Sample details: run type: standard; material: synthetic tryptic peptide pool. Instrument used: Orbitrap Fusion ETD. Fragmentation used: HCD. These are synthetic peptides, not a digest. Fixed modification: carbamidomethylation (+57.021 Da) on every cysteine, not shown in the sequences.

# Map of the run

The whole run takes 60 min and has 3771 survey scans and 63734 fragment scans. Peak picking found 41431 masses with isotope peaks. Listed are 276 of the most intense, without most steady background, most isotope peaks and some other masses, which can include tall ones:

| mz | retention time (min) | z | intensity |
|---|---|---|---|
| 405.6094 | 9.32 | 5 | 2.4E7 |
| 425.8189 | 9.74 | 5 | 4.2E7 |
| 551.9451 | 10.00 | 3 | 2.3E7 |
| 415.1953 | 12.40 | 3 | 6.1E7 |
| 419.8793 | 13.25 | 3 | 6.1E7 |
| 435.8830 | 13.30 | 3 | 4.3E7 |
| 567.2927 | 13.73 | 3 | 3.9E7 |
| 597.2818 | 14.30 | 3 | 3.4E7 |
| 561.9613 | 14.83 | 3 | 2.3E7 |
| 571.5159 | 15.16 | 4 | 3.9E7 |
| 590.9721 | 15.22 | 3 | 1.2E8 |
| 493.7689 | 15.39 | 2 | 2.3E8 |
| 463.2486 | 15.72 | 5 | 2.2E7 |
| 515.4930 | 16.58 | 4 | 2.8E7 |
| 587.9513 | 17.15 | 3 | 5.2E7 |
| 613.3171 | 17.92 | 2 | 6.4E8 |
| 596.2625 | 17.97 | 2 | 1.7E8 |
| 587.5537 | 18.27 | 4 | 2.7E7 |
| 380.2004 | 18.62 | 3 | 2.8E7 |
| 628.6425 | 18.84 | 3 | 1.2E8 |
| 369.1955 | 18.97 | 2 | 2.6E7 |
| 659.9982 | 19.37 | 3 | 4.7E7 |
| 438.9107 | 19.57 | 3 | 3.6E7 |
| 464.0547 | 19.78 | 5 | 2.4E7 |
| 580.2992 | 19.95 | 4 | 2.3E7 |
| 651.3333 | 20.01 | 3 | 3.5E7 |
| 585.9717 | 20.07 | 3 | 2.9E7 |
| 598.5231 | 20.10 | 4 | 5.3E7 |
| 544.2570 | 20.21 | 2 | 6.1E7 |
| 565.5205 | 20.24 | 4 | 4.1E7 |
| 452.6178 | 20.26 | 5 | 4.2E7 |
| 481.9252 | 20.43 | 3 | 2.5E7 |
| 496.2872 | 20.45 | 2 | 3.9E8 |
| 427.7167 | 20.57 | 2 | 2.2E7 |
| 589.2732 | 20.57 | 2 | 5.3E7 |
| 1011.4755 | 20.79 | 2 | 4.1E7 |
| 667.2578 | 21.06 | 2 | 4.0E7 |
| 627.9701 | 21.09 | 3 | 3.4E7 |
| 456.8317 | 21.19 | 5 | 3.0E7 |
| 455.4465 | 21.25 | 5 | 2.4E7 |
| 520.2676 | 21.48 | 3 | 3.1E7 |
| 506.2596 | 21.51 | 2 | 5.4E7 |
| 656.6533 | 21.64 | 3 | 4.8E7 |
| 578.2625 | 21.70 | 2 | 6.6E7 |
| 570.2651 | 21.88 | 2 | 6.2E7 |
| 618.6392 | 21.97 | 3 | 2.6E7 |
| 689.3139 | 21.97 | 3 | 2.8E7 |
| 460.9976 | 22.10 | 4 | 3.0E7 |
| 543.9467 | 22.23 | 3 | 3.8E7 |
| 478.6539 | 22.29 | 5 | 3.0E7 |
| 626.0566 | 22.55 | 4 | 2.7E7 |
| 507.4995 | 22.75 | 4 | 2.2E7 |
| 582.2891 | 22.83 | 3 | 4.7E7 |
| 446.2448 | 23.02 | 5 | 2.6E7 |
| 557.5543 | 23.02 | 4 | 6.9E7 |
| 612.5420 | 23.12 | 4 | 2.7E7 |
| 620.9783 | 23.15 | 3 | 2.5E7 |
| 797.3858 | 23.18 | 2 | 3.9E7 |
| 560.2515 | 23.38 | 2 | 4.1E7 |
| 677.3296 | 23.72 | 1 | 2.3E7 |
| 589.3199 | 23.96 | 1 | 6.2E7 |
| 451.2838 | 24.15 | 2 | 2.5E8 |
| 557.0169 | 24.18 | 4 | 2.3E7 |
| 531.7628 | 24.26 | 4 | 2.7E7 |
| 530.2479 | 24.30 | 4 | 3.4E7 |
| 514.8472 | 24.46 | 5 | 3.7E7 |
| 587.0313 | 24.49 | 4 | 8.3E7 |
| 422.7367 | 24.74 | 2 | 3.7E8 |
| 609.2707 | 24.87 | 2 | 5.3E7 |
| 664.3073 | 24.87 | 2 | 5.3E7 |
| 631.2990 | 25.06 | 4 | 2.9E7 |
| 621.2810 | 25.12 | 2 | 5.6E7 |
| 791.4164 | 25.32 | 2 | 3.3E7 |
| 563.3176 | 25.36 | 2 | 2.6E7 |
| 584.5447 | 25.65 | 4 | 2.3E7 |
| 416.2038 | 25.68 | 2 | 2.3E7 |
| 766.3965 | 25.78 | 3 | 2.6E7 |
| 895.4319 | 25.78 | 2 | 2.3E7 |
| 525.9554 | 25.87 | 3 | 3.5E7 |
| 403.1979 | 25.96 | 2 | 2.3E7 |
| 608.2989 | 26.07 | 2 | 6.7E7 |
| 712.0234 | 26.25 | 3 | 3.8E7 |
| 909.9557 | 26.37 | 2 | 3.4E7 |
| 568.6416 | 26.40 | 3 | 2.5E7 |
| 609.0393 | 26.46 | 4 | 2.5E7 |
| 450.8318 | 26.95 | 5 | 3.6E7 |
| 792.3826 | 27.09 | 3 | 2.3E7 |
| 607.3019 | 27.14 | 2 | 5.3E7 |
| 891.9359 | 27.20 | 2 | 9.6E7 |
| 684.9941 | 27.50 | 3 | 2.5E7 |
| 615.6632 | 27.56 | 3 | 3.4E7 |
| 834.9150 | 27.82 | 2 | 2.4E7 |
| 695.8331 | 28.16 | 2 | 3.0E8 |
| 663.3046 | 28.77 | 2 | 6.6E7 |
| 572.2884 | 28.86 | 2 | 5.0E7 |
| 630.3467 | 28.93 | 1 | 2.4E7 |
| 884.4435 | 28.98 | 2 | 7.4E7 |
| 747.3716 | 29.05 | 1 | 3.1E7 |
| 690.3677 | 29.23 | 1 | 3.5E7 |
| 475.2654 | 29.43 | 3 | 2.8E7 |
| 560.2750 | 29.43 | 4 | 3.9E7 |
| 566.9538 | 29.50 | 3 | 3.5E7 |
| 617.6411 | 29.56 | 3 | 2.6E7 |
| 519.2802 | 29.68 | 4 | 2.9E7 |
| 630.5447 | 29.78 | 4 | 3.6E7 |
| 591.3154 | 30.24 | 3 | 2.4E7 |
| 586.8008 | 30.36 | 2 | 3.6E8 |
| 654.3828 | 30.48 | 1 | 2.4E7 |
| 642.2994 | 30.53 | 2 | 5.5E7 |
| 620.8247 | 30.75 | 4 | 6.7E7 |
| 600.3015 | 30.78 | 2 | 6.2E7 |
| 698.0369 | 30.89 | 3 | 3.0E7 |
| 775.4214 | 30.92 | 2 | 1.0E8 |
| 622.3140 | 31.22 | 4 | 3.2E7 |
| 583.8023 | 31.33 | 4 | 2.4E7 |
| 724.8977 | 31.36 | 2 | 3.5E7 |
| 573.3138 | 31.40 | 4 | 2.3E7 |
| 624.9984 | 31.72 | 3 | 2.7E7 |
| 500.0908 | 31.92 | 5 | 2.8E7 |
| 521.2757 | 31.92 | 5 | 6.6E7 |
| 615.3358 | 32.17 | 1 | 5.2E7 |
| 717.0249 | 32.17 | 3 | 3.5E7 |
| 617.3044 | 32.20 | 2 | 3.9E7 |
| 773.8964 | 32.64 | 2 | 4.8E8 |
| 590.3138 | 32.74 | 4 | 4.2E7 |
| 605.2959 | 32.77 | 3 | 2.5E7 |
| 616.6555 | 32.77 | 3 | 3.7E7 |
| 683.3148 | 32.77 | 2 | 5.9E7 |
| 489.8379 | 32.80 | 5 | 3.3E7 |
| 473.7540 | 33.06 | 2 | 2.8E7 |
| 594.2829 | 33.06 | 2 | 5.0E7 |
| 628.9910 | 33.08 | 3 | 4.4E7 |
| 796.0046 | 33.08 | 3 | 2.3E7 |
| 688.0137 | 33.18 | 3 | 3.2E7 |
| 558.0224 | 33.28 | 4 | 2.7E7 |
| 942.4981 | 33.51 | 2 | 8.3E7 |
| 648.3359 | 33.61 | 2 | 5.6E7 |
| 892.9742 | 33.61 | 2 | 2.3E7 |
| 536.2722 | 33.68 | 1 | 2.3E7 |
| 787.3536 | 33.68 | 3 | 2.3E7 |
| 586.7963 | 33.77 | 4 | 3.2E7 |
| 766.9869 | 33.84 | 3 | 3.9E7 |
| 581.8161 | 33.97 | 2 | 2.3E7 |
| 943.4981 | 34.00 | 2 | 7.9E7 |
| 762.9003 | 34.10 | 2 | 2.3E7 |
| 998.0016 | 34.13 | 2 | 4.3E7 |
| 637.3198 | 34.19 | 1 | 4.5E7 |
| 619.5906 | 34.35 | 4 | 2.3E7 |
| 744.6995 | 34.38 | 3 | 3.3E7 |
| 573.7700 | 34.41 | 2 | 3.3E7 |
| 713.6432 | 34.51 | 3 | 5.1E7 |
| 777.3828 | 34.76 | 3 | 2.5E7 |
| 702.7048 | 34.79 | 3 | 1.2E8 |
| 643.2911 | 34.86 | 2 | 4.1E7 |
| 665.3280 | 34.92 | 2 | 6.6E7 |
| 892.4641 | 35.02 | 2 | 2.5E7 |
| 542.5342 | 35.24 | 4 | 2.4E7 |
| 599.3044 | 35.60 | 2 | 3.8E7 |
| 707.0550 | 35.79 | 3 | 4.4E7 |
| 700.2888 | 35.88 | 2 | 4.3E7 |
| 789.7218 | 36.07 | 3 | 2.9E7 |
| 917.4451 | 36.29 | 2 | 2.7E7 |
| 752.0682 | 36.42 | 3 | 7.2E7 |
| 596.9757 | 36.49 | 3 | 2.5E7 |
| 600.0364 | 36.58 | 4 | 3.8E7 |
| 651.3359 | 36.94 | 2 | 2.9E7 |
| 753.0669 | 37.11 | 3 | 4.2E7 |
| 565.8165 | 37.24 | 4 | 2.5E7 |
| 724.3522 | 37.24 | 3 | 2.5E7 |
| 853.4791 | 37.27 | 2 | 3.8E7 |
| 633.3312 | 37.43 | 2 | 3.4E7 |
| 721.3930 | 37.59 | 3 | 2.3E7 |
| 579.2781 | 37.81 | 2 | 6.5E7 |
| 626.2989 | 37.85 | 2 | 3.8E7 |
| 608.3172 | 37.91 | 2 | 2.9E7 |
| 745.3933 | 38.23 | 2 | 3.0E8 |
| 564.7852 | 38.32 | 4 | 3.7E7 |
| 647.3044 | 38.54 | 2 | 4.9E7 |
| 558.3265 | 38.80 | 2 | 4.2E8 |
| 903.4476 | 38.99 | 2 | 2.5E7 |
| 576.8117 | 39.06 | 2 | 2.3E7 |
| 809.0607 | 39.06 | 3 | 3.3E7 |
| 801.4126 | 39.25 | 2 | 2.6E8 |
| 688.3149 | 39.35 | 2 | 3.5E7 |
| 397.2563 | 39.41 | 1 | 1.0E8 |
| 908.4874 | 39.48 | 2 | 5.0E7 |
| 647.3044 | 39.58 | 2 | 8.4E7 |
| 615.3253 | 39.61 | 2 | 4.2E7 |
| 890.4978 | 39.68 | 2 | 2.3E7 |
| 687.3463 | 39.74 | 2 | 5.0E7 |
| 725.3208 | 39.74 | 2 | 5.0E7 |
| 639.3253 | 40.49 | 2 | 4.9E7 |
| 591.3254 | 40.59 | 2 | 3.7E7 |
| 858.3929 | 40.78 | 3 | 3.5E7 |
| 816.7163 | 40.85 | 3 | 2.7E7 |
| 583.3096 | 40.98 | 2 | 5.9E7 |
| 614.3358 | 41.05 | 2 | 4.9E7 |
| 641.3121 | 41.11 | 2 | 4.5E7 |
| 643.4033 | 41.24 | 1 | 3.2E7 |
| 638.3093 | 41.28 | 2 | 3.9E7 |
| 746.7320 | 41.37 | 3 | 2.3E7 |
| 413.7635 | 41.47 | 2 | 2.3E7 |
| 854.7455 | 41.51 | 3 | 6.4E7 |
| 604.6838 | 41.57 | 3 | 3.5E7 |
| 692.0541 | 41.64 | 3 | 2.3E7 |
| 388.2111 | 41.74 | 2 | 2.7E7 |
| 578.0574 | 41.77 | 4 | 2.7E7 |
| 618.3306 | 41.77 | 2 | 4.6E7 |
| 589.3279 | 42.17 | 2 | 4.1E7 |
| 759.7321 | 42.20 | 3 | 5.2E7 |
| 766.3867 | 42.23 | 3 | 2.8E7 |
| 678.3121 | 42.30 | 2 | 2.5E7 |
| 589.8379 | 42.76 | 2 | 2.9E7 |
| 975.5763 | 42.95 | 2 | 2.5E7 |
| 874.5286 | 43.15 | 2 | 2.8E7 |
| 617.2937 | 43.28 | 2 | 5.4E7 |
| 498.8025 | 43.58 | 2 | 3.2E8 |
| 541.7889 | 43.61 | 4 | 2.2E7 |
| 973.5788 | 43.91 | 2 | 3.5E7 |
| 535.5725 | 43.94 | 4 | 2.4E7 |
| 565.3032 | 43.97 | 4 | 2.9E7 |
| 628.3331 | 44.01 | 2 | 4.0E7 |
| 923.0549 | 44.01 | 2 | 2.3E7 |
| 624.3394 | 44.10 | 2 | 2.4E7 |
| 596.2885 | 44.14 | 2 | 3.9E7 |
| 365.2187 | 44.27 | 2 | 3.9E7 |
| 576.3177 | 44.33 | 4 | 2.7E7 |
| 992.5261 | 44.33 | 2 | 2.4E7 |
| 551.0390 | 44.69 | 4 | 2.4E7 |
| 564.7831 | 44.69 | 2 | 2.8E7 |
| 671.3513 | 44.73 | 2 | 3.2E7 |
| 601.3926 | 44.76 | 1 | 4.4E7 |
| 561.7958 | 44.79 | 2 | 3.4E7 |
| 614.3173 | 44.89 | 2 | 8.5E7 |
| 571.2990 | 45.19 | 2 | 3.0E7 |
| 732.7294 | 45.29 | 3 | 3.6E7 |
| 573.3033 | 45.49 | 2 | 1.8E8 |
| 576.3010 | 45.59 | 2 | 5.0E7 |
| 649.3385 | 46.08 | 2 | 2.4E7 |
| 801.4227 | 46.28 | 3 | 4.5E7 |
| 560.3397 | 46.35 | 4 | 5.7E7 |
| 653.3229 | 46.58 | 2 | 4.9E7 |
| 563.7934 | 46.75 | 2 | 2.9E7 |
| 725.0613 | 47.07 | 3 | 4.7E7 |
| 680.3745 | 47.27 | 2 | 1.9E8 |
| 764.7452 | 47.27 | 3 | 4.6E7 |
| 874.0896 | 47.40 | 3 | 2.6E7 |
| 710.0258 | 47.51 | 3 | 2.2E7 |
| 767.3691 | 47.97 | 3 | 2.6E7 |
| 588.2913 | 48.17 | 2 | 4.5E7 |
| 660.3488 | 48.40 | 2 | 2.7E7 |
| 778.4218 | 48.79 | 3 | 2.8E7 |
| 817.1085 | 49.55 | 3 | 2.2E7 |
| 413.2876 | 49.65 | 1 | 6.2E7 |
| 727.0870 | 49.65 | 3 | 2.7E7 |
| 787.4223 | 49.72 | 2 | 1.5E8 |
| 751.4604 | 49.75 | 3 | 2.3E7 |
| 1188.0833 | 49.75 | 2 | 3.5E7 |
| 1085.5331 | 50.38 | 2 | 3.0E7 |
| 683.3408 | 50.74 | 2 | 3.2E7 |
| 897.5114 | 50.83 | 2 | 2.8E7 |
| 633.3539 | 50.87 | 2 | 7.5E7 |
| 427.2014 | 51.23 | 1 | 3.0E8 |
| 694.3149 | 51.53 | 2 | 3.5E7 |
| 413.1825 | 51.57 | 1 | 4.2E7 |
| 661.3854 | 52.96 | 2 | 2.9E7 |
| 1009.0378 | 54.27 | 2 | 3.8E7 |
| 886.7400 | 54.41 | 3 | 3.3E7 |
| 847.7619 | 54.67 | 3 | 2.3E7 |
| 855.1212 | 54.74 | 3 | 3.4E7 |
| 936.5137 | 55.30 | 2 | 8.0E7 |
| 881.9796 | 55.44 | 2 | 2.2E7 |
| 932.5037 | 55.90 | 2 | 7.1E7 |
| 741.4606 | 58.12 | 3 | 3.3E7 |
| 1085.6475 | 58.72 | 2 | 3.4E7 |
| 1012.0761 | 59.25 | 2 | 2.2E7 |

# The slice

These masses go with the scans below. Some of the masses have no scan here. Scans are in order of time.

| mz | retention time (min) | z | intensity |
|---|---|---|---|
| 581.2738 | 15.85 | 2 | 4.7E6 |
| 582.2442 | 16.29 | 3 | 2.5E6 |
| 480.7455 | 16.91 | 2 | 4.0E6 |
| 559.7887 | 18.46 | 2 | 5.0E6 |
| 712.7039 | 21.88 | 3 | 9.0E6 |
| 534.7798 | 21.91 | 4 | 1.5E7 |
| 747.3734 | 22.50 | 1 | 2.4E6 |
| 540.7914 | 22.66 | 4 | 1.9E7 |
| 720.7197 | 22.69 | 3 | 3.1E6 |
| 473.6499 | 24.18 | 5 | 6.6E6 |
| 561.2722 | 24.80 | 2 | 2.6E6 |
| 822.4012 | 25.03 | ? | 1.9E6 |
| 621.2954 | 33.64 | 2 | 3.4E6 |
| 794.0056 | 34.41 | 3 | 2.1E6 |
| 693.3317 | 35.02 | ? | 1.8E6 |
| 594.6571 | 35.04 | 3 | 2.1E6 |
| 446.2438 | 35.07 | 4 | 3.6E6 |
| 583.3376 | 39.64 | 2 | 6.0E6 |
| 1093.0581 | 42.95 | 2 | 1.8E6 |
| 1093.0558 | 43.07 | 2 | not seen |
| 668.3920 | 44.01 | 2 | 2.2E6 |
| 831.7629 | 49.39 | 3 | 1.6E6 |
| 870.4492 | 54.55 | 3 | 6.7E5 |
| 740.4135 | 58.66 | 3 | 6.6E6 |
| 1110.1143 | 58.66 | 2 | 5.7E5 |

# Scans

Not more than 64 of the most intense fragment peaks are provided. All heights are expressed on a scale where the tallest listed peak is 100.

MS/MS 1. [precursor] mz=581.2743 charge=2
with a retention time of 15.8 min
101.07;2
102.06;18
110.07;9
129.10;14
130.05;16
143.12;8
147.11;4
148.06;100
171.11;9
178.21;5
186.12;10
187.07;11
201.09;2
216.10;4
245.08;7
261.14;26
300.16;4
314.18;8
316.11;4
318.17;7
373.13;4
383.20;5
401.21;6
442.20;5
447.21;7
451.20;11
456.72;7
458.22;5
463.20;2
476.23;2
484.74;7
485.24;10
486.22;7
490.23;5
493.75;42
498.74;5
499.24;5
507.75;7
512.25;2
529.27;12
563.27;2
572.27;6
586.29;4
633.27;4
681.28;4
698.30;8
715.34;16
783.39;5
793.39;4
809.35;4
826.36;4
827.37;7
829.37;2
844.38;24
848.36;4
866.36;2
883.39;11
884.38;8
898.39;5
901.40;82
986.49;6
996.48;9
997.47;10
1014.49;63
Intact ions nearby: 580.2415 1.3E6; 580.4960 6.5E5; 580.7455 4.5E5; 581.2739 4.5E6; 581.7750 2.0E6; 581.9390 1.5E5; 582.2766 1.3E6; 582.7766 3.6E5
Explained peaks: imm Q = 101.07, imm E = 102.06, y1-18 = 130.05, int. GL-28 = 143.12, y1 = 148.06, int. GL = 171.11, b2 = 186.12, int. GE = 187.07, int. SQ = 216.10, y2 = 261.14, y3-18 = 300.16, b4 = 314.18, int. GEE = 316.11, y3 = 318.17, int. GEEG = 373.13, b5-18 = 383.20, b5 = 401.21, b10-18^2 = 442.20, y4 = 447.21, b10^2 = 451.20, b11-18^2 = 498.74, b11-17^2 = 499.24, b11^2 = 507.75, b6-17 = 512.25, b6 = 529.27, precursor-18^2 = 572.27, b7 = 586.29, y6 = 633.27, b8 = 715.34, b9 = 844.38, y8 = 848.36, b10-18 = 883.39, b10-17 = 884.38, b10 = 901.40, a11 = 986.49, b11-18 = 996.48, b11 = 1014.49
Proposed peptide: GKGASQGEEGLE (confidence 0.99)

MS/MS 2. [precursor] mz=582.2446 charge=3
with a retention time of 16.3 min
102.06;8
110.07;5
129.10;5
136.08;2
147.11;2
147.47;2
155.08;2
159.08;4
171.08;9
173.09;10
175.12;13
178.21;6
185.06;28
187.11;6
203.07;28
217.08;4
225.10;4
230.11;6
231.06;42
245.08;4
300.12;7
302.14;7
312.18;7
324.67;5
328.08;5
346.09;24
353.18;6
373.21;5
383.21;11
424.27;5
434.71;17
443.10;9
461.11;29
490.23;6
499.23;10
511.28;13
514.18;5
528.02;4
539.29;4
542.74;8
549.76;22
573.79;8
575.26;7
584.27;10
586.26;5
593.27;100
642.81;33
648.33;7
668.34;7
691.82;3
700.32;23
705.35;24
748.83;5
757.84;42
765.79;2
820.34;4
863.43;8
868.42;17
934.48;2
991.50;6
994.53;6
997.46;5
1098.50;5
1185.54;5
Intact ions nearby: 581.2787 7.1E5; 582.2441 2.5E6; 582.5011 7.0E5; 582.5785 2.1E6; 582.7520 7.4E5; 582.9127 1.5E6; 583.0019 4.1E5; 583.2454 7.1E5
Explained peaks: imm E = 102.06, imm H = 110.07, imm Y = 136.08, y1 = 175.12, int. VS = 187.11, a2 = 203.07, b2 = 231.06, int. DVS = 302.14, y2 = 312.18, y5^2 = 324.67, b3-18 = 328.08, b3 = 346.09, y6^2 = 353.18, y3 = 383.21, y7^2 = 434.71, b4-18 = 443.10, b4 = 461.11, y8-18^2 = 490.23, y8^2 = 499.23, y4 = 511.28, y9^2 = 549.76, y10-18^2 = 584.27, y10^2 = 593.27, y11^2 = 642.81, y5 = 648.33, y12^2 = 700.32, y6 = 705.35, y13-18^2 = 748.83, y13^2 = 757.84, y7 = 868.42, y8 = 997.46, y9 = 1098.50, y10 = 1185.54
Proposed peptide: DDDDVSTEYGHQAHR (confidence 0.99)

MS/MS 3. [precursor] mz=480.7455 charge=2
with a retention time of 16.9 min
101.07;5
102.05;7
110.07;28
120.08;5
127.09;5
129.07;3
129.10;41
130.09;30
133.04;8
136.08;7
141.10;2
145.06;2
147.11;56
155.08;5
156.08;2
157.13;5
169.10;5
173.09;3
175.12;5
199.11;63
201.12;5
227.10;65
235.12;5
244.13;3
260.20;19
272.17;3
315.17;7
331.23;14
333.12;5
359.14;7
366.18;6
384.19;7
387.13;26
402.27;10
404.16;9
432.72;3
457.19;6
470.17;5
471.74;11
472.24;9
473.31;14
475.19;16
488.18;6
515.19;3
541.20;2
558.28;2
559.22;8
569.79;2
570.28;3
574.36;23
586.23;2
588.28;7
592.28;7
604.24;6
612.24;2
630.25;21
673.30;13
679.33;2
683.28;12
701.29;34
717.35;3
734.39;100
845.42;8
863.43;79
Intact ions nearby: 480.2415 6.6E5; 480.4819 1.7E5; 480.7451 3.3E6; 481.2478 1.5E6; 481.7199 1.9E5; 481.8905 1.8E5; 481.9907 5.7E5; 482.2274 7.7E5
Explained peaks: imm E = 102.05, y1-18 = 129.10, y1-17 = 130.09, imm C(cam) = 133.04, y1 = 147.11, int. TA-18 = 155.08, int. TA = 173.09, a2 = 199.11, b2 = 227.10, int. TAA = 244.13, y2 = 260.20, int. TAAA = 315.17, y3 = 331.23, int. CTA = 333.12, a3 = 359.14, b3 = 387.13, y4 = 402.27, int. CTAA = 404.16, b4-18 = 470.17, precursor-18^2 = 471.74, precursor-18^2 13C = 472.24, y5 = 473.31, b4 = 488.18, b5-18 = 541.20, b5 = 559.22, y6 = 574.36, b6-18 = 612.24, b6 = 630.25, a7 = 673.30, b7-18 = 683.28, b7 = 701.29, y7 = 734.39, y8-18 = 845.42, y8 = 863.43
Proposed peptide: PECTAAAIK (confidence 0.99)

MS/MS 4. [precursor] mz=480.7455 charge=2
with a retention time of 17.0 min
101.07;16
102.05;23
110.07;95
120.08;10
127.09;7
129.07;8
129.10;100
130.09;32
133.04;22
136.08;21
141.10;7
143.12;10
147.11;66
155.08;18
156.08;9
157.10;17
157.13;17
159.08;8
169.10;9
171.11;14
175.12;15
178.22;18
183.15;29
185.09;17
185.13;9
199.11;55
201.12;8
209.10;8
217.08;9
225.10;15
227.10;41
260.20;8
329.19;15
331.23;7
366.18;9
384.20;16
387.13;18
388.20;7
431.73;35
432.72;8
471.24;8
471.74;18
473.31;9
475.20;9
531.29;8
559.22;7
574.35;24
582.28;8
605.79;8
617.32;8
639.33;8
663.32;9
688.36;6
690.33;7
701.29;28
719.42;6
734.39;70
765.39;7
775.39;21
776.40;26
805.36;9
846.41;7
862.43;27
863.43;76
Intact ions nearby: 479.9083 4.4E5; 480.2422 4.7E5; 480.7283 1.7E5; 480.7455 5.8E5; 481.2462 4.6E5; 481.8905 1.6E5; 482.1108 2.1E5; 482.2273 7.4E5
The same precursor as scan 3 and at about the same time. The peaks in common include that scan's b7, y1, y2, y3, y5, y6, y7 and y8.
Explained peaks: imm E = 102.05, y1-18 = 129.10, y1-17 = 130.09, imm C(cam) = 133.04, y1 = 147.11, a2 = 199.11, b2 = 227.10, y2 = 260.20, y3 = 331.23, b3 = 387.13, precursor-18^2 = 471.74, y5 = 473.31, b5 = 559.22, y6 = 574.35, b7 = 701.29, y7 = 734.39, y8-17 = 846.41, y8 = 863.43
Proposed peptide: PECTAAAIK (confidence 0.99)

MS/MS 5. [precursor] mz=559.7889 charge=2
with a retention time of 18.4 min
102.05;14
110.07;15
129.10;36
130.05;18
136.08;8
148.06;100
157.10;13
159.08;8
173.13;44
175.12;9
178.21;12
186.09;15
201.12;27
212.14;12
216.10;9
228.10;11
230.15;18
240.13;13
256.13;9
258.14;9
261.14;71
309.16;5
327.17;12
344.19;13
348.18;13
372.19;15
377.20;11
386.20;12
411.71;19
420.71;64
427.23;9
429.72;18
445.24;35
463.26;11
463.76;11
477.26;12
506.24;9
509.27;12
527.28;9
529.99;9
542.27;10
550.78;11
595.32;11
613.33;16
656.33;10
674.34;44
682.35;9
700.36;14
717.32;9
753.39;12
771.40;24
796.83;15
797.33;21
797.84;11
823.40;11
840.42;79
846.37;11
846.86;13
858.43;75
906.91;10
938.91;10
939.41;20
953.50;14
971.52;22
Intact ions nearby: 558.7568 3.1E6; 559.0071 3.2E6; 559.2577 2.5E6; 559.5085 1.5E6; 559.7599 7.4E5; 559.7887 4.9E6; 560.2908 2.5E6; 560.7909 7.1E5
Explained peaks: imm E = 102.05, y1-18 = 130.05, y1 = 148.06, int. AS = 159.08, int. SL-28 = 173.13, int. SL = 201.12, b2-18 = 212.14, int. NT = 216.10, b2 = 230.15, int. PAS = 256.13, y2 = 261.14, b3-17 = 327.17, b3 = 344.19, y3 = 348.18, b8-18^2 = 377.20, b8^2 = 386.20, b9-18^2 = 420.71, b4-18 = 427.23, b9^2 = 429.72, b4 = 445.24, b10-18^2 = 477.26, y5 = 506.24, y10^2 = 509.27, int. PASASL = 527.28, precursor-18^2 = 550.78, b6-18 = 595.32, b6 = 613.33, y7-18 = 656.33, y7 = 674.34, b7-18 = 682.35, b7 = 700.36, b8-18 = 753.39, b8 = 771.40, b9-18 = 840.42, b9 = 858.43, b10-18 = 953.50, b10 = 971.52
Proposed peptide: TKNTPASASLE (confidence 0.99)

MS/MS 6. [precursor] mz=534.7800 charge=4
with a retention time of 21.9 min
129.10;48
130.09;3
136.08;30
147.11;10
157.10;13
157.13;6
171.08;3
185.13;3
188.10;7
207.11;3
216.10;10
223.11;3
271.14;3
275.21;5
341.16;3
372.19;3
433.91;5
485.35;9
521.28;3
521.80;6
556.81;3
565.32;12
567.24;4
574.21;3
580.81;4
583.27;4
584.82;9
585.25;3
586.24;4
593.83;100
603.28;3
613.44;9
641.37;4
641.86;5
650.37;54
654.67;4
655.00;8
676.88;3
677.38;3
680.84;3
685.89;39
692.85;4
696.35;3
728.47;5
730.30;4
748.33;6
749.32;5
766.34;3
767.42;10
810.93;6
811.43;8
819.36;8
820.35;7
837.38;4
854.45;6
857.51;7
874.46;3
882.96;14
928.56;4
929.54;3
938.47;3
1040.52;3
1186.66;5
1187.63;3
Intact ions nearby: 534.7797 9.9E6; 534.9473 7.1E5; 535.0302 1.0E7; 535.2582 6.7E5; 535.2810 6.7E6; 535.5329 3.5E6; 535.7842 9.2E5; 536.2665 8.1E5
Explained peaks: a2 = 129.10, y1-17 = 130.09, imm Y = 136.08, y1 = 147.11, b2 = 157.10, int. AL-28 = 157.13, int. AL = 185.13, int. NT-28 = 188.10, int. NT = 216.10, b3 = 271.14, y2 = 275.21, b4 = 372.19, y12^3 = 433.91, y4 = 485.35, y9^2 = 521.80, y10-17^2 = 556.81, y10^2 = 565.32, y11-18^2 = 584.82, b7-17 = 586.24, y11^2 = 593.83, b7 = 603.28, y5 = 613.44, y12-18^2 = 641.37, y12-17^2 = 641.86, y12^2 = 650.37, y13-18^2 = 676.88, y13-17^2 = 677.38, y13^2 = 685.89, y6 = 728.47, b8-18 = 748.33, b8-17 = 749.32, b8 = 766.34, y14^2 = 767.42, y15^2 = 810.93, y15^2 13C = 811.43, b9-18 = 819.36, b9-17 = 820.35, b9 = 837.38, y16^2 = 854.45, y7 = 857.51, y17-17^2 = 874.46, y17^2 = 882.96, y8 = 928.56, y11 = 1186.66
Proposed peptide: GVNTGSSYALGSNAEDKPIKK (confidence 0.99)

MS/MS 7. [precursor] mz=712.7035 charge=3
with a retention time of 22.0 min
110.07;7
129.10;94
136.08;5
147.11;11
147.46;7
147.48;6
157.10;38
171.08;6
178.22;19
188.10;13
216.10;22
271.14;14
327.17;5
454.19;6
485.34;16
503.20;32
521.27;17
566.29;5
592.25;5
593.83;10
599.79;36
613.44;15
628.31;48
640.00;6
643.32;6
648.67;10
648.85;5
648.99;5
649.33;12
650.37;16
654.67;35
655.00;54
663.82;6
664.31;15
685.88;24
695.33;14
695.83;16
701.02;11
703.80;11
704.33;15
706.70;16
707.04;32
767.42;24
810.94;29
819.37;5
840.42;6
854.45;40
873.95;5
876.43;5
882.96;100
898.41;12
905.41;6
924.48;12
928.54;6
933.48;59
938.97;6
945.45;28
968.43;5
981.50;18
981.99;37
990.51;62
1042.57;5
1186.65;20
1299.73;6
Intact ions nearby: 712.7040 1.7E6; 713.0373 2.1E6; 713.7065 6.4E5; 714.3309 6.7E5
Same neutral mass as scan 6, at another charge and at about the same time. Shared peaks include scan 6's y11, y11^2, y12^2, y13^2, y14^2, y15^2, y16^2 and y17^2.
Explained peaks: a2 = 129.10, imm Y = 136.08, y1 = 147.11, b2 = 157.10, int. NT-28 = 188.10, int. NT = 216.10, b3 = 271.14, y4 = 485.34, y11^2 = 593.83, y5 = 613.44, y12^2 = 650.37, y13^2 = 685.88, precursor-18^3 = 706.70, precursor-17^3 = 707.04, y14^2 = 767.42, y15^2 = 810.94, b9-18 = 819.37, y16^2 = 854.45, y17-18^2 = 873.95, y17^2 = 882.96, y18-18^2 = 924.48, y8 = 928.54, y18^2 = 933.48, y19-18^2 = 981.50, y19-17^2 = 981.99, y19^2 = 990.51, y11 = 1186.65, y12 = 1299.73
Proposed peptide: GVNTGSSYALGSNAEDKPIKK (confidence 0.99)

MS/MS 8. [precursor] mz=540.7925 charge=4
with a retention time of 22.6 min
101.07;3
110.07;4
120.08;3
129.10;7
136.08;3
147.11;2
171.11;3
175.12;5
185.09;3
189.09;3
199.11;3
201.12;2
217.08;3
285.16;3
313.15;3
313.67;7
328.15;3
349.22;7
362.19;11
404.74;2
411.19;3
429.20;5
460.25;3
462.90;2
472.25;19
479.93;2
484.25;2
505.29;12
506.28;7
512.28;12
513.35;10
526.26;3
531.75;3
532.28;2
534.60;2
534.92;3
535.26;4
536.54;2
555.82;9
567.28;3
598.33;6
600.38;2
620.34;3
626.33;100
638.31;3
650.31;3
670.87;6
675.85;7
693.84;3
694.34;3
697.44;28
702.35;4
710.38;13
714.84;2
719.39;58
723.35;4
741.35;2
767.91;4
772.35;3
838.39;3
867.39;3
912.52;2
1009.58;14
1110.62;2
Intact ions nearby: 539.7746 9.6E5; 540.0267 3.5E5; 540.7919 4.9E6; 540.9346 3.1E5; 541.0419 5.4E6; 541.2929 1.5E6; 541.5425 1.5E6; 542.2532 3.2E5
Explained peaks: imm Q = 101.07, y1-18 = 129.10, y1 = 147.11, int. PT-28 = 171.11, int. PS = 185.09, int. PT = 199.11, b5^2 = 285.16, int. PSQ = 313.15, b6^2 = 313.67, int. PTE = 328.15, y6^2 = 349.22, b7^2 = 362.19, y7-17^2 = 404.74, int. PTET = 429.20, b4 = 472.25, y13^3 = 479.93, y9^2 = 505.29, y14^3 = 512.28, int. PPTET = 526.26, y10^2 = 555.82, b11-18^2 = 567.28, a6 = 598.33, y11^2 = 620.34, b6 = 626.33, y12^2 = 670.87, y6 = 697.44, y13-18^2 = 710.38, y13^2 = 719.39, y14^2 = 767.91, y8 = 912.52, y9 = 1009.58, y10 = 1110.62
Proposed peptide: LRSDPGPPTETPSQRPSPLK (confidence 0.98)

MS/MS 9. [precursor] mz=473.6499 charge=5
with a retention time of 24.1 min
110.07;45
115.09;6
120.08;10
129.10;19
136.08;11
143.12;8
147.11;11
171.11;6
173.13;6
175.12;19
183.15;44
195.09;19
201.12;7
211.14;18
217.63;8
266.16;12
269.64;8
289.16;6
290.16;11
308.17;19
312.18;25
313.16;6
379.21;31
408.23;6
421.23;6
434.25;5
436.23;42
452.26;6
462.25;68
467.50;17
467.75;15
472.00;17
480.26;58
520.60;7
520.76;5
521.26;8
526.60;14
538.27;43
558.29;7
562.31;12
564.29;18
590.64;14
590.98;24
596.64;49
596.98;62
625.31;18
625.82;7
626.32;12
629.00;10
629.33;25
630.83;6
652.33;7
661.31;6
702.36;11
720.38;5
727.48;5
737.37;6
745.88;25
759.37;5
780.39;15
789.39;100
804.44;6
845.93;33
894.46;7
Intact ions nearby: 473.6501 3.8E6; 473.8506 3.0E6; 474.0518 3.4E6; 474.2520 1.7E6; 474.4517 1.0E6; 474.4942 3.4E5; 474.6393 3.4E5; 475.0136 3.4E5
Explained peaks: imm H = 110.07, int. GL-28 = 143.12, int. GL = 171.11, int. LS-28 = 173.13, y1 = 175.12, int. PL-28 = 183.15, b2 = 195.09, int. LS = 201.12, int. PL = 211.14, y4^2 = 269.64, b6^2 = 289.16, b3-18 = 290.16, b3 = 308.17, y2 = 312.18, y5^2 = 313.16, b4 = 379.21, a5 = 452.26, b5-18 = 462.25, b5 = 480.26, y14^3 = 526.60, y4 = 538.27, y15^3 = 564.29, y16^3 = 596.64, y16^3 13C = 596.98, y5 = 625.31, y5 13C = 626.32, y17^3 = 629.00, y12^2 = 702.36, y13-17^2 = 737.37, y13^2 = 745.88, y14-18^2 = 780.39, y14^2 = 789.39, y15^2 = 845.93, y16^2 = 894.46
Proposed peptide: HGLATPPLSSTLRSPSHSPEHR (confidence 0.99)

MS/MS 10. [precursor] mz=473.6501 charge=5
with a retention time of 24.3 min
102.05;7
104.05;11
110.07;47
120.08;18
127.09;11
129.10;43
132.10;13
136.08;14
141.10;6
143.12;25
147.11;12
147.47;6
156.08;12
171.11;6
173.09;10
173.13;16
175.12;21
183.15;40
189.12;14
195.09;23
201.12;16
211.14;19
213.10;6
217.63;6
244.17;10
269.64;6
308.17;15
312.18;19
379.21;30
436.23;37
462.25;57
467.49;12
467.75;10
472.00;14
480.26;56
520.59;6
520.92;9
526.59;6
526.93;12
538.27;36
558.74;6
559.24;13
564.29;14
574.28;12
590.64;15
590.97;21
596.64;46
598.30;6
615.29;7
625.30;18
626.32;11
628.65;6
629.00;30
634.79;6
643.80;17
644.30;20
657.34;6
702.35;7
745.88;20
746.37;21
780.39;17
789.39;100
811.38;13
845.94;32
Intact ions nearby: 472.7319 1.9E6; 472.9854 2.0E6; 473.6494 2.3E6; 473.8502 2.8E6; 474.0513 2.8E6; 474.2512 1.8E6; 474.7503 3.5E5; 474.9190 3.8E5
The same precursor as scan 9 and at about the same time. Recurring here: that scan's y5, y13^2, y14^2, y14^3, y15^2, y15^3, y16^3 and y17^3.
Explained peaks: imm E = 102.05, imm H = 110.07, int. GL-28 = 143.12, int. GL = 171.11, int. AT = 173.09, int. LS-28 = 173.13, y1 = 175.12, int. PL-28 = 183.15, b2 = 195.09, int. LS = 201.12, int. PL = 211.14, y4^2 = 269.64, b3 = 308.17, y2 = 312.18, b4 = 379.21, b5-18 = 462.25, b5 = 480.26, y14^3 = 526.59, y4 = 538.27, y15^3 = 564.29, y16^3 = 596.64, y5 = 625.30, y5 13C = 626.32, y17^3 = 629.00, y13^2 = 745.88, y13^2 13C = 746.37, y14-18^2 = 780.39, y14^2 = 789.39, y15^2 = 845.94
Proposed peptide: HGLATPPLSSTLRSPSHSPEHR (confidence 0.99)

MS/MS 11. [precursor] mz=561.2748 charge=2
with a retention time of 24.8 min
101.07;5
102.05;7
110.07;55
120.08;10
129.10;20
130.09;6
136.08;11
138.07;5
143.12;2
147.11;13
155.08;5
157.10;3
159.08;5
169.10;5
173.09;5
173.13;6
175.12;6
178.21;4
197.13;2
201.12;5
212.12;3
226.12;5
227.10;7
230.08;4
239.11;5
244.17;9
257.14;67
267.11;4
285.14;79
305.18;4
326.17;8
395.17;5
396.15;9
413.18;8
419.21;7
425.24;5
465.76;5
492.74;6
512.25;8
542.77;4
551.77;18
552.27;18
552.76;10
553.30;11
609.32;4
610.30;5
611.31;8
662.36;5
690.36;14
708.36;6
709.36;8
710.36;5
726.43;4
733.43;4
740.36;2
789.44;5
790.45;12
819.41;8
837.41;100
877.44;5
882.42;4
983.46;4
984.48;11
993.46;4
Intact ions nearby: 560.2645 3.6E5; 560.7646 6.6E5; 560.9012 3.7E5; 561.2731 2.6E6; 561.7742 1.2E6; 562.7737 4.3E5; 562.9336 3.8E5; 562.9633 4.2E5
Explained peaks: imm Q = 101.07, imm E = 102.05, imm H = 110.07, imm F = 120.08, int. PE = 227.10, a2 = 257.14, y2-18 = 267.11, b2 = 285.14, int. PEV = 326.17, y3-18 = 395.17, y3-17 = 396.15, y3 = 413.18, b7^2 = 419.21, int. PEVV = 425.24, y8^2 = 492.74, y4 = 512.25, precursor-18^2 = 552.27, precursor-17^2 = 552.76, int. PEVVQ = 553.30, b5 = 610.30, y5 = 611.31, int. PEVVQH = 690.36, b6 = 709.36, b6 13C = 710.36, y6 = 740.36, b7-18 = 819.41, b7 = 837.41, y8 = 984.48
Proposed peptide: HFPEVVQHE (confidence 0.99)

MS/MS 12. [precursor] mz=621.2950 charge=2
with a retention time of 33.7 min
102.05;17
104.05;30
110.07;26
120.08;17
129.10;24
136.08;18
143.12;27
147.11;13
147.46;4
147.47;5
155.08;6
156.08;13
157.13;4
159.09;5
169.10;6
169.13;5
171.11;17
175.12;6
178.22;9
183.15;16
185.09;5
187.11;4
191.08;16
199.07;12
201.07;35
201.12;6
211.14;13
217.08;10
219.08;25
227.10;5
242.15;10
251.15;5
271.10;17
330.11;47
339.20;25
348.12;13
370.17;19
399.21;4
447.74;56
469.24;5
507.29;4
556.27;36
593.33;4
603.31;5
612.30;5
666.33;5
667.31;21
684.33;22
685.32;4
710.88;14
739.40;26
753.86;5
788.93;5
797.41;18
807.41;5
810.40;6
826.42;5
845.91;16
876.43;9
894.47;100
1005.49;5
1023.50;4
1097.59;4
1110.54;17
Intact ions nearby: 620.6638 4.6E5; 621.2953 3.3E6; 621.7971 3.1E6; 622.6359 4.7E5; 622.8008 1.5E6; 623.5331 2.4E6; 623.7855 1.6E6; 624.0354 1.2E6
Explained peaks: imm E = 102.05, imm M = 104.05, imm H = 110.07, y1 = 156.08, int. SV-18 = 169.10, int. PL-28 = 183.15, int. SV = 187.11, a2 = 191.08, int. SE-18 = 199.07, b2-18 = 201.07, int. PL = 211.14, int. SE = 217.08, b2 = 219.08, int. EP = 227.10, int. LQ = 242.15, y2 = 271.10, b3-18 = 330.11, int. PLQ = 339.20, b3 = 348.12, y3 = 370.17, y7^2 = 399.21, y8^2 = 447.74, y4 = 469.24, y5 = 556.27, y6-17 = 667.31, y6 = 684.33, y6 13C = 685.32, y7 = 797.41, y8 = 894.47, y9-18 = 1005.49, y9 = 1023.50, y10 = 1110.54
Proposed peptide: MSEPLQSVVDH (confidence 0.99)

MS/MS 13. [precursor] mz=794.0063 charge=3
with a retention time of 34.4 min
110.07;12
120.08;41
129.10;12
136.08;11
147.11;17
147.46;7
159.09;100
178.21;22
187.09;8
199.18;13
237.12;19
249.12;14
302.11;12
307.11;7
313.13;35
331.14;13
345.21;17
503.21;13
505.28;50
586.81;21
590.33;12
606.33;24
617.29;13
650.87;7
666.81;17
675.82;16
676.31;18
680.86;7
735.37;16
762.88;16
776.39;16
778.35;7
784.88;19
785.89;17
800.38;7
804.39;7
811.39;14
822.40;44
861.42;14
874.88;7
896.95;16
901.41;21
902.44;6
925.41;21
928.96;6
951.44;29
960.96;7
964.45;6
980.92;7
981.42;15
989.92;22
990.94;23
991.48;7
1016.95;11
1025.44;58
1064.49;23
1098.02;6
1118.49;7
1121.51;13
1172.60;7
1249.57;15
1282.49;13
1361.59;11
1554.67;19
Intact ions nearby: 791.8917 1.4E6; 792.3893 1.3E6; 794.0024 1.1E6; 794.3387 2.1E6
Explained peaks: imm H = 110.07, imm F = 120.08, y1-18 = 129.10, y1 = 147.11, imm W = 159.09, b3-18 = 313.13, b3 = 331.14, y4 = 505.28, y5 = 606.33, y6 = 735.37, y7-18 = 804.39, y7 = 822.40, y15^2 = 874.88, y16^2 = 925.41, y8 = 951.44, y17-18^2 = 980.92, y17-17^2 = 981.42, y17^2 = 989.92, y18-17^2 = 1016.95, y18^2 = 1025.44, y19^2 = 1118.49, b12 = 1282.49, y13 = 1554.67
Proposed peptide: GSWAETGHPDDEFESETPNFK (confidence 0.99)

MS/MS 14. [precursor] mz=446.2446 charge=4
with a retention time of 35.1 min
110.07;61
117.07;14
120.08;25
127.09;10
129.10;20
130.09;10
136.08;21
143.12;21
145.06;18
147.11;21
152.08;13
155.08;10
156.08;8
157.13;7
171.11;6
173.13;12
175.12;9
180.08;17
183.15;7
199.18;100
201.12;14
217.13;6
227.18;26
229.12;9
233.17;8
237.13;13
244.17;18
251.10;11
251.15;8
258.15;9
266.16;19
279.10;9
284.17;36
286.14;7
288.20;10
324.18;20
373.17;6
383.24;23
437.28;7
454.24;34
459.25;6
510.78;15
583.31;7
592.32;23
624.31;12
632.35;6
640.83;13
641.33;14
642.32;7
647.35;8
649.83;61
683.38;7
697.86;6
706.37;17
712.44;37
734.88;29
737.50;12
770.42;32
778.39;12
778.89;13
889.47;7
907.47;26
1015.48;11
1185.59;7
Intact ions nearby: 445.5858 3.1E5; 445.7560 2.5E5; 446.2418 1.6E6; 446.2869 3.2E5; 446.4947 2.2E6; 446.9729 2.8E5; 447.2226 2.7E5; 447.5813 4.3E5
Explained peaks: imm H = 110.07, int. SG-28 = 117.07, y1-18 = 129.10, y1-17 = 130.09, imm Y = 136.08, int. GL-28 = 143.12, int. SG = 145.06, y1 = 147.11, int. GL = 171.11, int. LS-28 = 173.13, a2 = 199.18, int. LS = 201.12, b2 = 227.18, int. LD = 229.12, int. VH = 237.13, int. DY-28 = 251.10, int. LH = 251.15, int. LSG = 258.15, y2-18 = 266.16, int. DY = 279.10, y2 = 284.17, int. GLD = 286.14, int. SGLD = 373.17, y3 = 383.24, y8^2 = 454.24, y9^2 = 510.78, y10-18^2 = 583.31, y10^2 = 592.32, y11-18^2 = 640.83, y11-18^2 13C = 641.33, y11^2 = 649.83, y6 = 683.38, y12-17^2 = 697.86, y12^2 = 706.37, y13^2 = 734.88, y7 = 770.42, y14^2 = 778.39, y14^2 13C = 778.89, y8-18 = 889.47, y8 = 907.47
Proposed peptide: LLSGLDYLHSNSVVHK (confidence 0.99)

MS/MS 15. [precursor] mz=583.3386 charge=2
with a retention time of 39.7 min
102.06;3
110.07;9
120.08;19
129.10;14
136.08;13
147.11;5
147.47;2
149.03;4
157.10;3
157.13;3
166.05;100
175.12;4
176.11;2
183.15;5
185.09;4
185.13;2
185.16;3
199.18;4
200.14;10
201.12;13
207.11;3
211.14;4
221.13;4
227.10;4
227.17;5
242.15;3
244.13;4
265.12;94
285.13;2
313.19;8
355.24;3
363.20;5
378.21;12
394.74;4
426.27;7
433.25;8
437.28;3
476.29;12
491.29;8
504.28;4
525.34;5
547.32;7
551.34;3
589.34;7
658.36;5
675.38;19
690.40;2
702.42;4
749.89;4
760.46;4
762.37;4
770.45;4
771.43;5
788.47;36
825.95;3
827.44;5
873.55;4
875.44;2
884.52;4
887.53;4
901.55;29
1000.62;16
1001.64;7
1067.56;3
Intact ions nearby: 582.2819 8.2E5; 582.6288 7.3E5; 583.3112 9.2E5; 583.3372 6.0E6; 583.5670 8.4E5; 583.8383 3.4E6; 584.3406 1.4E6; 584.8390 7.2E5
Explained peaks: y1-64 = 102.06, imm Y = 136.08, int. LA-28 = 157.13, y1 = 166.05, int. LA = 185.13, int. II-28 = 199.18, b2 = 200.14, y2-64 = 201.12, int. II = 227.17, int. QI = 242.15, y2 = 265.12, int. LAQ = 313.19, int. QII = 355.24, b3 = 363.20, y3 = 378.21, b7^2 = 394.74, int. LAQI = 426.27, int. KYLA = 476.29, y4 = 491.29, b5 = 547.32, precursor-64^2 = 551.34, b6-17 = 658.36, b6 = 675.38, a7 = 760.46, b7-17 = 771.43, b7 = 788.47, a8 = 873.55, b8-17 = 884.52, b8 = 901.55, b9 = 1000.62
Proposed peptide: AKYLAQIIVM[Oxidation] (confidence 0.99)

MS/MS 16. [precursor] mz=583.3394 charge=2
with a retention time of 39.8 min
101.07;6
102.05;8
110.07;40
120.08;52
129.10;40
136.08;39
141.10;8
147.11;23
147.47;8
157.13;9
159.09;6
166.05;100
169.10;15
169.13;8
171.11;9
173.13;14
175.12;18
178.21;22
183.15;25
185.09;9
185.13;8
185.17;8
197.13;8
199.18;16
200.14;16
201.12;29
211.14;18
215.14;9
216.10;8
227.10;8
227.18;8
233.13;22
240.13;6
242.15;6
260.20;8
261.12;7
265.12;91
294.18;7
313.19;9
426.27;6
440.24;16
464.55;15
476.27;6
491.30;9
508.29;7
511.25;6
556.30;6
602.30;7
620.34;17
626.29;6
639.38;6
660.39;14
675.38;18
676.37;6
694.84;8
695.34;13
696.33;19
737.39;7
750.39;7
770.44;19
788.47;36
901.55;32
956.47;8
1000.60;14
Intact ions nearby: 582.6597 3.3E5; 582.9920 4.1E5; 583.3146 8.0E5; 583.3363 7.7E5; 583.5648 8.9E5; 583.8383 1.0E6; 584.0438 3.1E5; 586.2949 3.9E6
The same precursor as scan 15 and at about the same time. The peaks in common include scan 15's b2, b6, b7, b8, b9, y1, y2 and y4.
Explained peaks: imm Q = 101.07, y1-64 = 102.05, imm Y = 136.08, y1 = 166.05, b2 = 200.14, y2-64 = 201.12, y2 = 265.12, int. LAQ = 313.19, int. LAQI = 426.27, y4 = 491.30, b6 = 675.38, b6 13C = 676.37, b7 = 788.47, b8 = 901.55, b9 = 1000.60
Proposed peptide: AKYLAQIIVM[Oxidation] (confidence 0.99)

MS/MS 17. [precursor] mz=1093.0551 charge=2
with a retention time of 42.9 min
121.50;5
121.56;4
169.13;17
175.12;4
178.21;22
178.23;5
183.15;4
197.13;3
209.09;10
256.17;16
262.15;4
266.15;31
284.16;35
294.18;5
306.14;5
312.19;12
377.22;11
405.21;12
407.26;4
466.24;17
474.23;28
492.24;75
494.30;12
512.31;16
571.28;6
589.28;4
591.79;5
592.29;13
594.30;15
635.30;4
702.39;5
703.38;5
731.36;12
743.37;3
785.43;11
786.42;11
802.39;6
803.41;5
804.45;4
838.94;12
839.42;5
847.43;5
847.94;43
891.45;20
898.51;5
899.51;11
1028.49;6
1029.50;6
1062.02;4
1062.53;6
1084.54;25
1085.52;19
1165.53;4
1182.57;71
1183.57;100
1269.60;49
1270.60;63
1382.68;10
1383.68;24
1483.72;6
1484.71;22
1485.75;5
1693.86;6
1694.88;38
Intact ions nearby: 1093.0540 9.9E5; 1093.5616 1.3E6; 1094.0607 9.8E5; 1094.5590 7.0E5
Explained peaks: int. PV-28 = 169.13, y1 = 175.12, int. PV = 197.13, b2 = 209.09, y2 = 262.15, int. PVS-18 = 266.15, int. PVS = 284.16, int. PPV = 294.18, b3 = 306.14, int. PLT = 312.19, a4 = 377.22, b4 = 405.21, y4 = 466.24, b5-18 = 474.23, b5 = 492.24, int. PVSPL = 494.30, int. PLTLS = 512.31, b6-18 = 571.28, y11^2 = 591.79, y5 = 594.30, y12^2 = 635.30, b7 = 702.39, y6 = 731.36, b8-18 = 785.43, b8-17 = 786.42, y7 = 802.39, y7 13C = 803.41, y16-17^2 = 838.94, y16-17^2 13C = 839.42, y16^2 = 847.43, b9-18 = 898.51, y9 = 1028.49, y9 13C = 1029.50, precursor-17^2 = 1084.54, y10 = 1085.52, y11-17 = 1165.53, y11 = 1182.57, y11 13C = 1183.57, y12 = 1269.60, y12 13C = 1270.60, y13 = 1382.68, y14 = 1483.72, y16 = 1693.86
Proposed peptide: [Gln->pyro-Glu]-QPPVSPLTLSPGPEAHQGFSR (confidence 0.99)

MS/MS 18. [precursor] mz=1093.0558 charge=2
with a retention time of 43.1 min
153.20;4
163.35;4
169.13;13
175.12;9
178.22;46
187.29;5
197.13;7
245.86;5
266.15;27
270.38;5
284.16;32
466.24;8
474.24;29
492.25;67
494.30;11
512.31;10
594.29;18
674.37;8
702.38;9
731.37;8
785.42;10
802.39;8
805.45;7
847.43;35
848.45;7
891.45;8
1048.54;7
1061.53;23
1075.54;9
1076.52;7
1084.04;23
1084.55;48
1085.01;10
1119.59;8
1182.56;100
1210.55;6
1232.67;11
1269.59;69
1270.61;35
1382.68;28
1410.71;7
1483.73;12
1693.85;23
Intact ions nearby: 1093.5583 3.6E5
Same precursor as scan 17 and at about the same time. Recurring here: that scan's y6, y7, y11, y12, y13, y14, y16 and y16^2.
Explained peaks: int. PV-28 = 169.13, y1 = 175.12, int. PV = 197.13, int. PVS-18 = 266.15, int. PVS = 284.16, y4 = 466.24, b5-18 = 474.24, b5 = 492.25, int. PVSPL = 494.30, int. PLTLS = 512.31, y5 = 594.29, b7 = 702.38, y6 = 731.37, b8-18 = 785.42, y7 = 802.39, y16^2 = 847.43, precursor-18^2 = 1084.04, precursor-17^2 = 1084.55, y11 = 1182.56, y12 = 1269.59, y12 13C = 1270.61, y13 = 1382.68, y14 = 1483.73, y16 = 1693.85
Proposed peptide: [Gln->pyro-Glu]-QPPVSPLTLSPGPEAHQGFSR (confidence 0.99)

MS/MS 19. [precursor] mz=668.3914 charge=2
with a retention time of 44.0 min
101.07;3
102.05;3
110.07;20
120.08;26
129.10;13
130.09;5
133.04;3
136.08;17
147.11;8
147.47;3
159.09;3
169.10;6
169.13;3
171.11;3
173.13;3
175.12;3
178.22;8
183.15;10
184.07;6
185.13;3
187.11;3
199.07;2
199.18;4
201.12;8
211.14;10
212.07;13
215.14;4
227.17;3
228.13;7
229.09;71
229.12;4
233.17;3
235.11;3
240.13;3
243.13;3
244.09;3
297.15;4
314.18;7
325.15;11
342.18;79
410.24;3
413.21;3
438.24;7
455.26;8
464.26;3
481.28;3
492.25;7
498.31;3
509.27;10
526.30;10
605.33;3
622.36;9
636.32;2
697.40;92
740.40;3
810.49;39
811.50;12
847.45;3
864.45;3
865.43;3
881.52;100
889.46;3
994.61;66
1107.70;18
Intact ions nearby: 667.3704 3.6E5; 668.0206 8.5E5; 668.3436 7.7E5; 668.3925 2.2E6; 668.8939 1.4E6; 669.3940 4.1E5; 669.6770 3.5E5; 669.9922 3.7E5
Explained peaks: y2-18 = 171.11, int. LP-28 = 183.15, int. LA = 185.13, int. LL-28 = 199.18, int. LP = 211.14, b2-17 = 212.07, int. LL = 227.17, int. NL = 228.13, b2 = 229.09, a3 = 314.18, b3-17 = 325.15, b3 = 342.18, b4-17 = 438.24, b4 = 455.26, a5 = 498.31, b5-17 = 509.27, b5 = 526.30, b6-17 = 622.36, y7 = 697.40, y8 = 810.49, y8 13C = 811.50, y9 = 881.52, y10 = 994.61, y11 = 1107.70
Proposed peptide: NNLLALPRPSALG (confidence 0.90)

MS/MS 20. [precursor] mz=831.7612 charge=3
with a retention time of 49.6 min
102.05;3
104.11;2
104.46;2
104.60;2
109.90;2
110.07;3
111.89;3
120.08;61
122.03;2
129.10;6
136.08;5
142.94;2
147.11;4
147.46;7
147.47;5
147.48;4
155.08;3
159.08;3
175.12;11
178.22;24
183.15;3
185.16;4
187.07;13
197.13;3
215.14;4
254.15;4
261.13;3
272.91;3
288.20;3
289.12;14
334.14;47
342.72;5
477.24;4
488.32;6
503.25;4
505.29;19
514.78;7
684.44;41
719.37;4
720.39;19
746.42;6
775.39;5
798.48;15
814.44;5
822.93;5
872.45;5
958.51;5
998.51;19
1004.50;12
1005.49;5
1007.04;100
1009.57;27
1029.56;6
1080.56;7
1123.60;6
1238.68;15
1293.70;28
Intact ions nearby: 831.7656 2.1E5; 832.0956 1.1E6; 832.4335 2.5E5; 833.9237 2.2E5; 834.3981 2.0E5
Explained peaks: nothing assigned
Proposed peptide: no confident match

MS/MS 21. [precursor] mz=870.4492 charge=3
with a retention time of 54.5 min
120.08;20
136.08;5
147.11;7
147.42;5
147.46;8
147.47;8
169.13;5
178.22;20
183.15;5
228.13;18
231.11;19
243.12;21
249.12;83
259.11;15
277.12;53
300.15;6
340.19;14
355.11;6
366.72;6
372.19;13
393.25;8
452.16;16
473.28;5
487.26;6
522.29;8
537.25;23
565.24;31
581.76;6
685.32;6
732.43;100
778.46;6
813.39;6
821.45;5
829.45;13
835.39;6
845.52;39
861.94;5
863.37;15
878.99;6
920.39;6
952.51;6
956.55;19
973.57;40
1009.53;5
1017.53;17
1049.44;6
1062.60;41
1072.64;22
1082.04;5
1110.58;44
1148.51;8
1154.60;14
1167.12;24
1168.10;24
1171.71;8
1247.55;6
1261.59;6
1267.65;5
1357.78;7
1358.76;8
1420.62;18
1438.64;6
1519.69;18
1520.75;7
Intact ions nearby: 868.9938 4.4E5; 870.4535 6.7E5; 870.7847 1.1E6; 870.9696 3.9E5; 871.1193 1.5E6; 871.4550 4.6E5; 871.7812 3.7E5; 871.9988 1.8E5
Explained peaks: imm F = 120.08, imm Y = 136.08, y1 = 147.11, int. VQ = 228.13, a2 = 249.12, b2-18 = 259.11, b2 = 277.12, int. LGE = 300.15, int. PLE = 340.19, y6^2 = 366.72, b3-18 = 372.19, y3 = 393.25, int. PLEF = 487.26, y4 = 522.29, y6 = 732.43, y14^2 = 829.45, y7 = 845.52, y15^2 = 878.99, y8-17 = 956.55, y8 = 973.57, y17^2 = 1017.53, y9 = 1072.64, y18^2 = 1082.04, y19^2 = 1110.58, y20^2 = 1167.12, y10 = 1171.71, y12 = 1357.78, b12-18 = 1420.62, b12 = 1438.64, b13-18 = 1519.69
Proposed peptide: EFLGENYVHYGEVVQLPLEFVK (confidence 0.99)

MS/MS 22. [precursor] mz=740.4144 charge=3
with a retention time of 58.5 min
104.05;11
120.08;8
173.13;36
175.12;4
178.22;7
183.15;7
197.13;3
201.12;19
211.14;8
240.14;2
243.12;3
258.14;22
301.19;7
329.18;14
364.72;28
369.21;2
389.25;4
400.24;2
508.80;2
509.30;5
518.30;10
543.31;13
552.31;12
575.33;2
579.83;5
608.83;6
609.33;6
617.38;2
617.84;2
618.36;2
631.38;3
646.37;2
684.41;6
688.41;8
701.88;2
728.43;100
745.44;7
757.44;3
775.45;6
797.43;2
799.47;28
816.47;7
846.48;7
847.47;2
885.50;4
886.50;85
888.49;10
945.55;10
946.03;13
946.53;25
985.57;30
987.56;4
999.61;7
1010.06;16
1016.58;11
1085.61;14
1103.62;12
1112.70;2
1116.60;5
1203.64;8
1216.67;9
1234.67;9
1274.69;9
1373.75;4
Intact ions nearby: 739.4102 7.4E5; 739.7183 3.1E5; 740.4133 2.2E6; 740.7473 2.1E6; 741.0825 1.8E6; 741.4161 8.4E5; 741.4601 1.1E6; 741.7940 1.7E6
Explained peaks: imm M = 104.05, a2 = 173.13, y1 = 175.12, int. PL-28 = 183.15, int. PV = 197.13, b2 = 201.12, int. PL = 211.14, b3-18 = 240.14, b3 = 258.14, a4 = 301.19, b4 = 329.18, y6^2 = 364.72, int. SAPL = 369.21, y3 = 389.25, y7^2 = 400.24, b11^2 = 508.80, y4 = 518.30, b12-18^2 = 543.31, b12^2 = 552.31, b13-18^2 = 608.83, b13-18^2 13C = 609.33, int. PVLHAV = 617.38, b13^2 = 617.84, y5 = 631.38, b15-18^2 = 701.88, y6 = 728.43, b8-18 = 757.44, b8 = 775.45, y7 = 799.47, b9 = 846.48, y8 = 886.50, y17-18^2 = 888.49, b10 = 945.55, y18^2 = 946.03, y18^2 13C = 946.53, y9 = 985.57, y20^2 = 1010.06, b11 = 1016.58, b12-18 = 1085.61, b12 = 1103.62, y10 = 1116.60, y11 = 1203.64, b13-18 = 1216.67, b13 = 1234.67, y12 = 1274.69, y13 = 1373.75
Proposed peptide: SLGAPVLHAVASMVSAPLETLR (confidence 0.99)

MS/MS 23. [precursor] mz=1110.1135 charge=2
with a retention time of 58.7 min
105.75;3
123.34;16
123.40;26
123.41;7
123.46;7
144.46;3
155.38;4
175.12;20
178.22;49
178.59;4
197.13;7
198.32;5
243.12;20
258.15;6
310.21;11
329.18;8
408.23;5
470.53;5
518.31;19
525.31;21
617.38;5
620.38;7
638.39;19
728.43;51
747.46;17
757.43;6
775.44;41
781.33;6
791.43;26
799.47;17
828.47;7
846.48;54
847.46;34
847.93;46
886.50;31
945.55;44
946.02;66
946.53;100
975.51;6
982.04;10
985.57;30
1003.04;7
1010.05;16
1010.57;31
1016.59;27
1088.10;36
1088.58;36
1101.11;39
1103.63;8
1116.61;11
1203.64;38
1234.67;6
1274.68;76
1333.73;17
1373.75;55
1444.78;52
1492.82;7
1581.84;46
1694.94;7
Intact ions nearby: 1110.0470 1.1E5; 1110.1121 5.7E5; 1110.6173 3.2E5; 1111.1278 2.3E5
The same neutral mass as scan 22, in a different charge state and at about the same time. Recurring here: that scan's y8, y9, y10, y11, y12, y13, y18^2 and y20^2.
Explained peaks: y1 = 175.12, int. PV = 197.13, b3 = 258.15, int. PVL = 310.21, b4 = 329.18, b5-18 = 408.23, int. PVLHA = 518.31, b6 = 525.31, int. PVLHAV = 617.38, b7-18 = 620.38, b7 = 638.39, y6 = 728.43, a8 = 747.46, b8-18 = 757.43, b8 = 775.44, y15^2 = 791.43, y7 = 799.47, b9-18 = 828.47, b9 = 846.48, y8 = 886.50, b10 = 945.55, y18^2 = 946.02, y18^2 13C = 946.53, y9 = 985.57, y20^2 = 1010.05, y20^2 13C = 1010.57, b11 = 1016.59, precursor-18^2 = 1101.11, b12 = 1103.63, y10 = 1116.61, y11 = 1203.64, b13 = 1234.67, y12 = 1274.68, b14 = 1333.73, y13 = 1373.75, y14 = 1444.78, y15 = 1581.84, y16 = 1694.94
Proposed peptide: SLGAPVLHAVASMVSAPLETLR (confidence 0.99)

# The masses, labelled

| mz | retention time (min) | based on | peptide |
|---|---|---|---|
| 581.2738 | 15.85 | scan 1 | GKGASQGEEGLE |
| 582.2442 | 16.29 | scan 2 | DDDDVSTEYGHQAHR |
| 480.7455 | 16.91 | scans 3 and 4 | PECTAAAIK |
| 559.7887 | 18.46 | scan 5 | TKNTPASASLE |
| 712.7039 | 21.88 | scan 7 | GVNTGSSYALGSNAEDKPIKK |
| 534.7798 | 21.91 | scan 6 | GVNTGSSYALGSNAEDKPIKK |
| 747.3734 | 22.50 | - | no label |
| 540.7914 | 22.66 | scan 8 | LRSDPGPPTETPSQRPSPLK |
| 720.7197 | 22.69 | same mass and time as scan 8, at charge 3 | LRSDPGPPTETPSQRPSPLK |
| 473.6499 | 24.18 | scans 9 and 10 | HGLATPPLSSTLRSPSHSPEHR |
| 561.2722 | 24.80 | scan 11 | HFPEVVQHE |
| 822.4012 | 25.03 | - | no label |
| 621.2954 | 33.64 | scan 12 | MSEPLQSVVDH |
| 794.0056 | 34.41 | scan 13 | GSWAETGHPDDEFESETPNFK |
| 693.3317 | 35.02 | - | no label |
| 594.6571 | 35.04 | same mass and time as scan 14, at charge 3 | LLSGLDYLHSNSVVHK |
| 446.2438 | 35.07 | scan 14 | LLSGLDYLHSNSVVHK |
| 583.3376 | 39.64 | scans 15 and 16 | AKYLAQIIVM[Oxidation] |
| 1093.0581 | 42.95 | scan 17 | [Gln->pyro-Glu]-QPPVSPLTLSPGPEAHQGFSR |
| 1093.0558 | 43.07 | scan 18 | [Gln->pyro-Glu]-QPPVSPLTLSPGPEAHQGFSR |
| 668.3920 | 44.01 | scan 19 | NNLLALPRPSALG |
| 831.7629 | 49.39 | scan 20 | no label |
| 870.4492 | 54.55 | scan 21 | EFLGENYVHYGEVVQLPLEFVK |
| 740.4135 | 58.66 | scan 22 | SLGAPVLHAVASMVSAPLETLR |
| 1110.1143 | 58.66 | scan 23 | SLGAPVLHAVASMVSAPLETLR |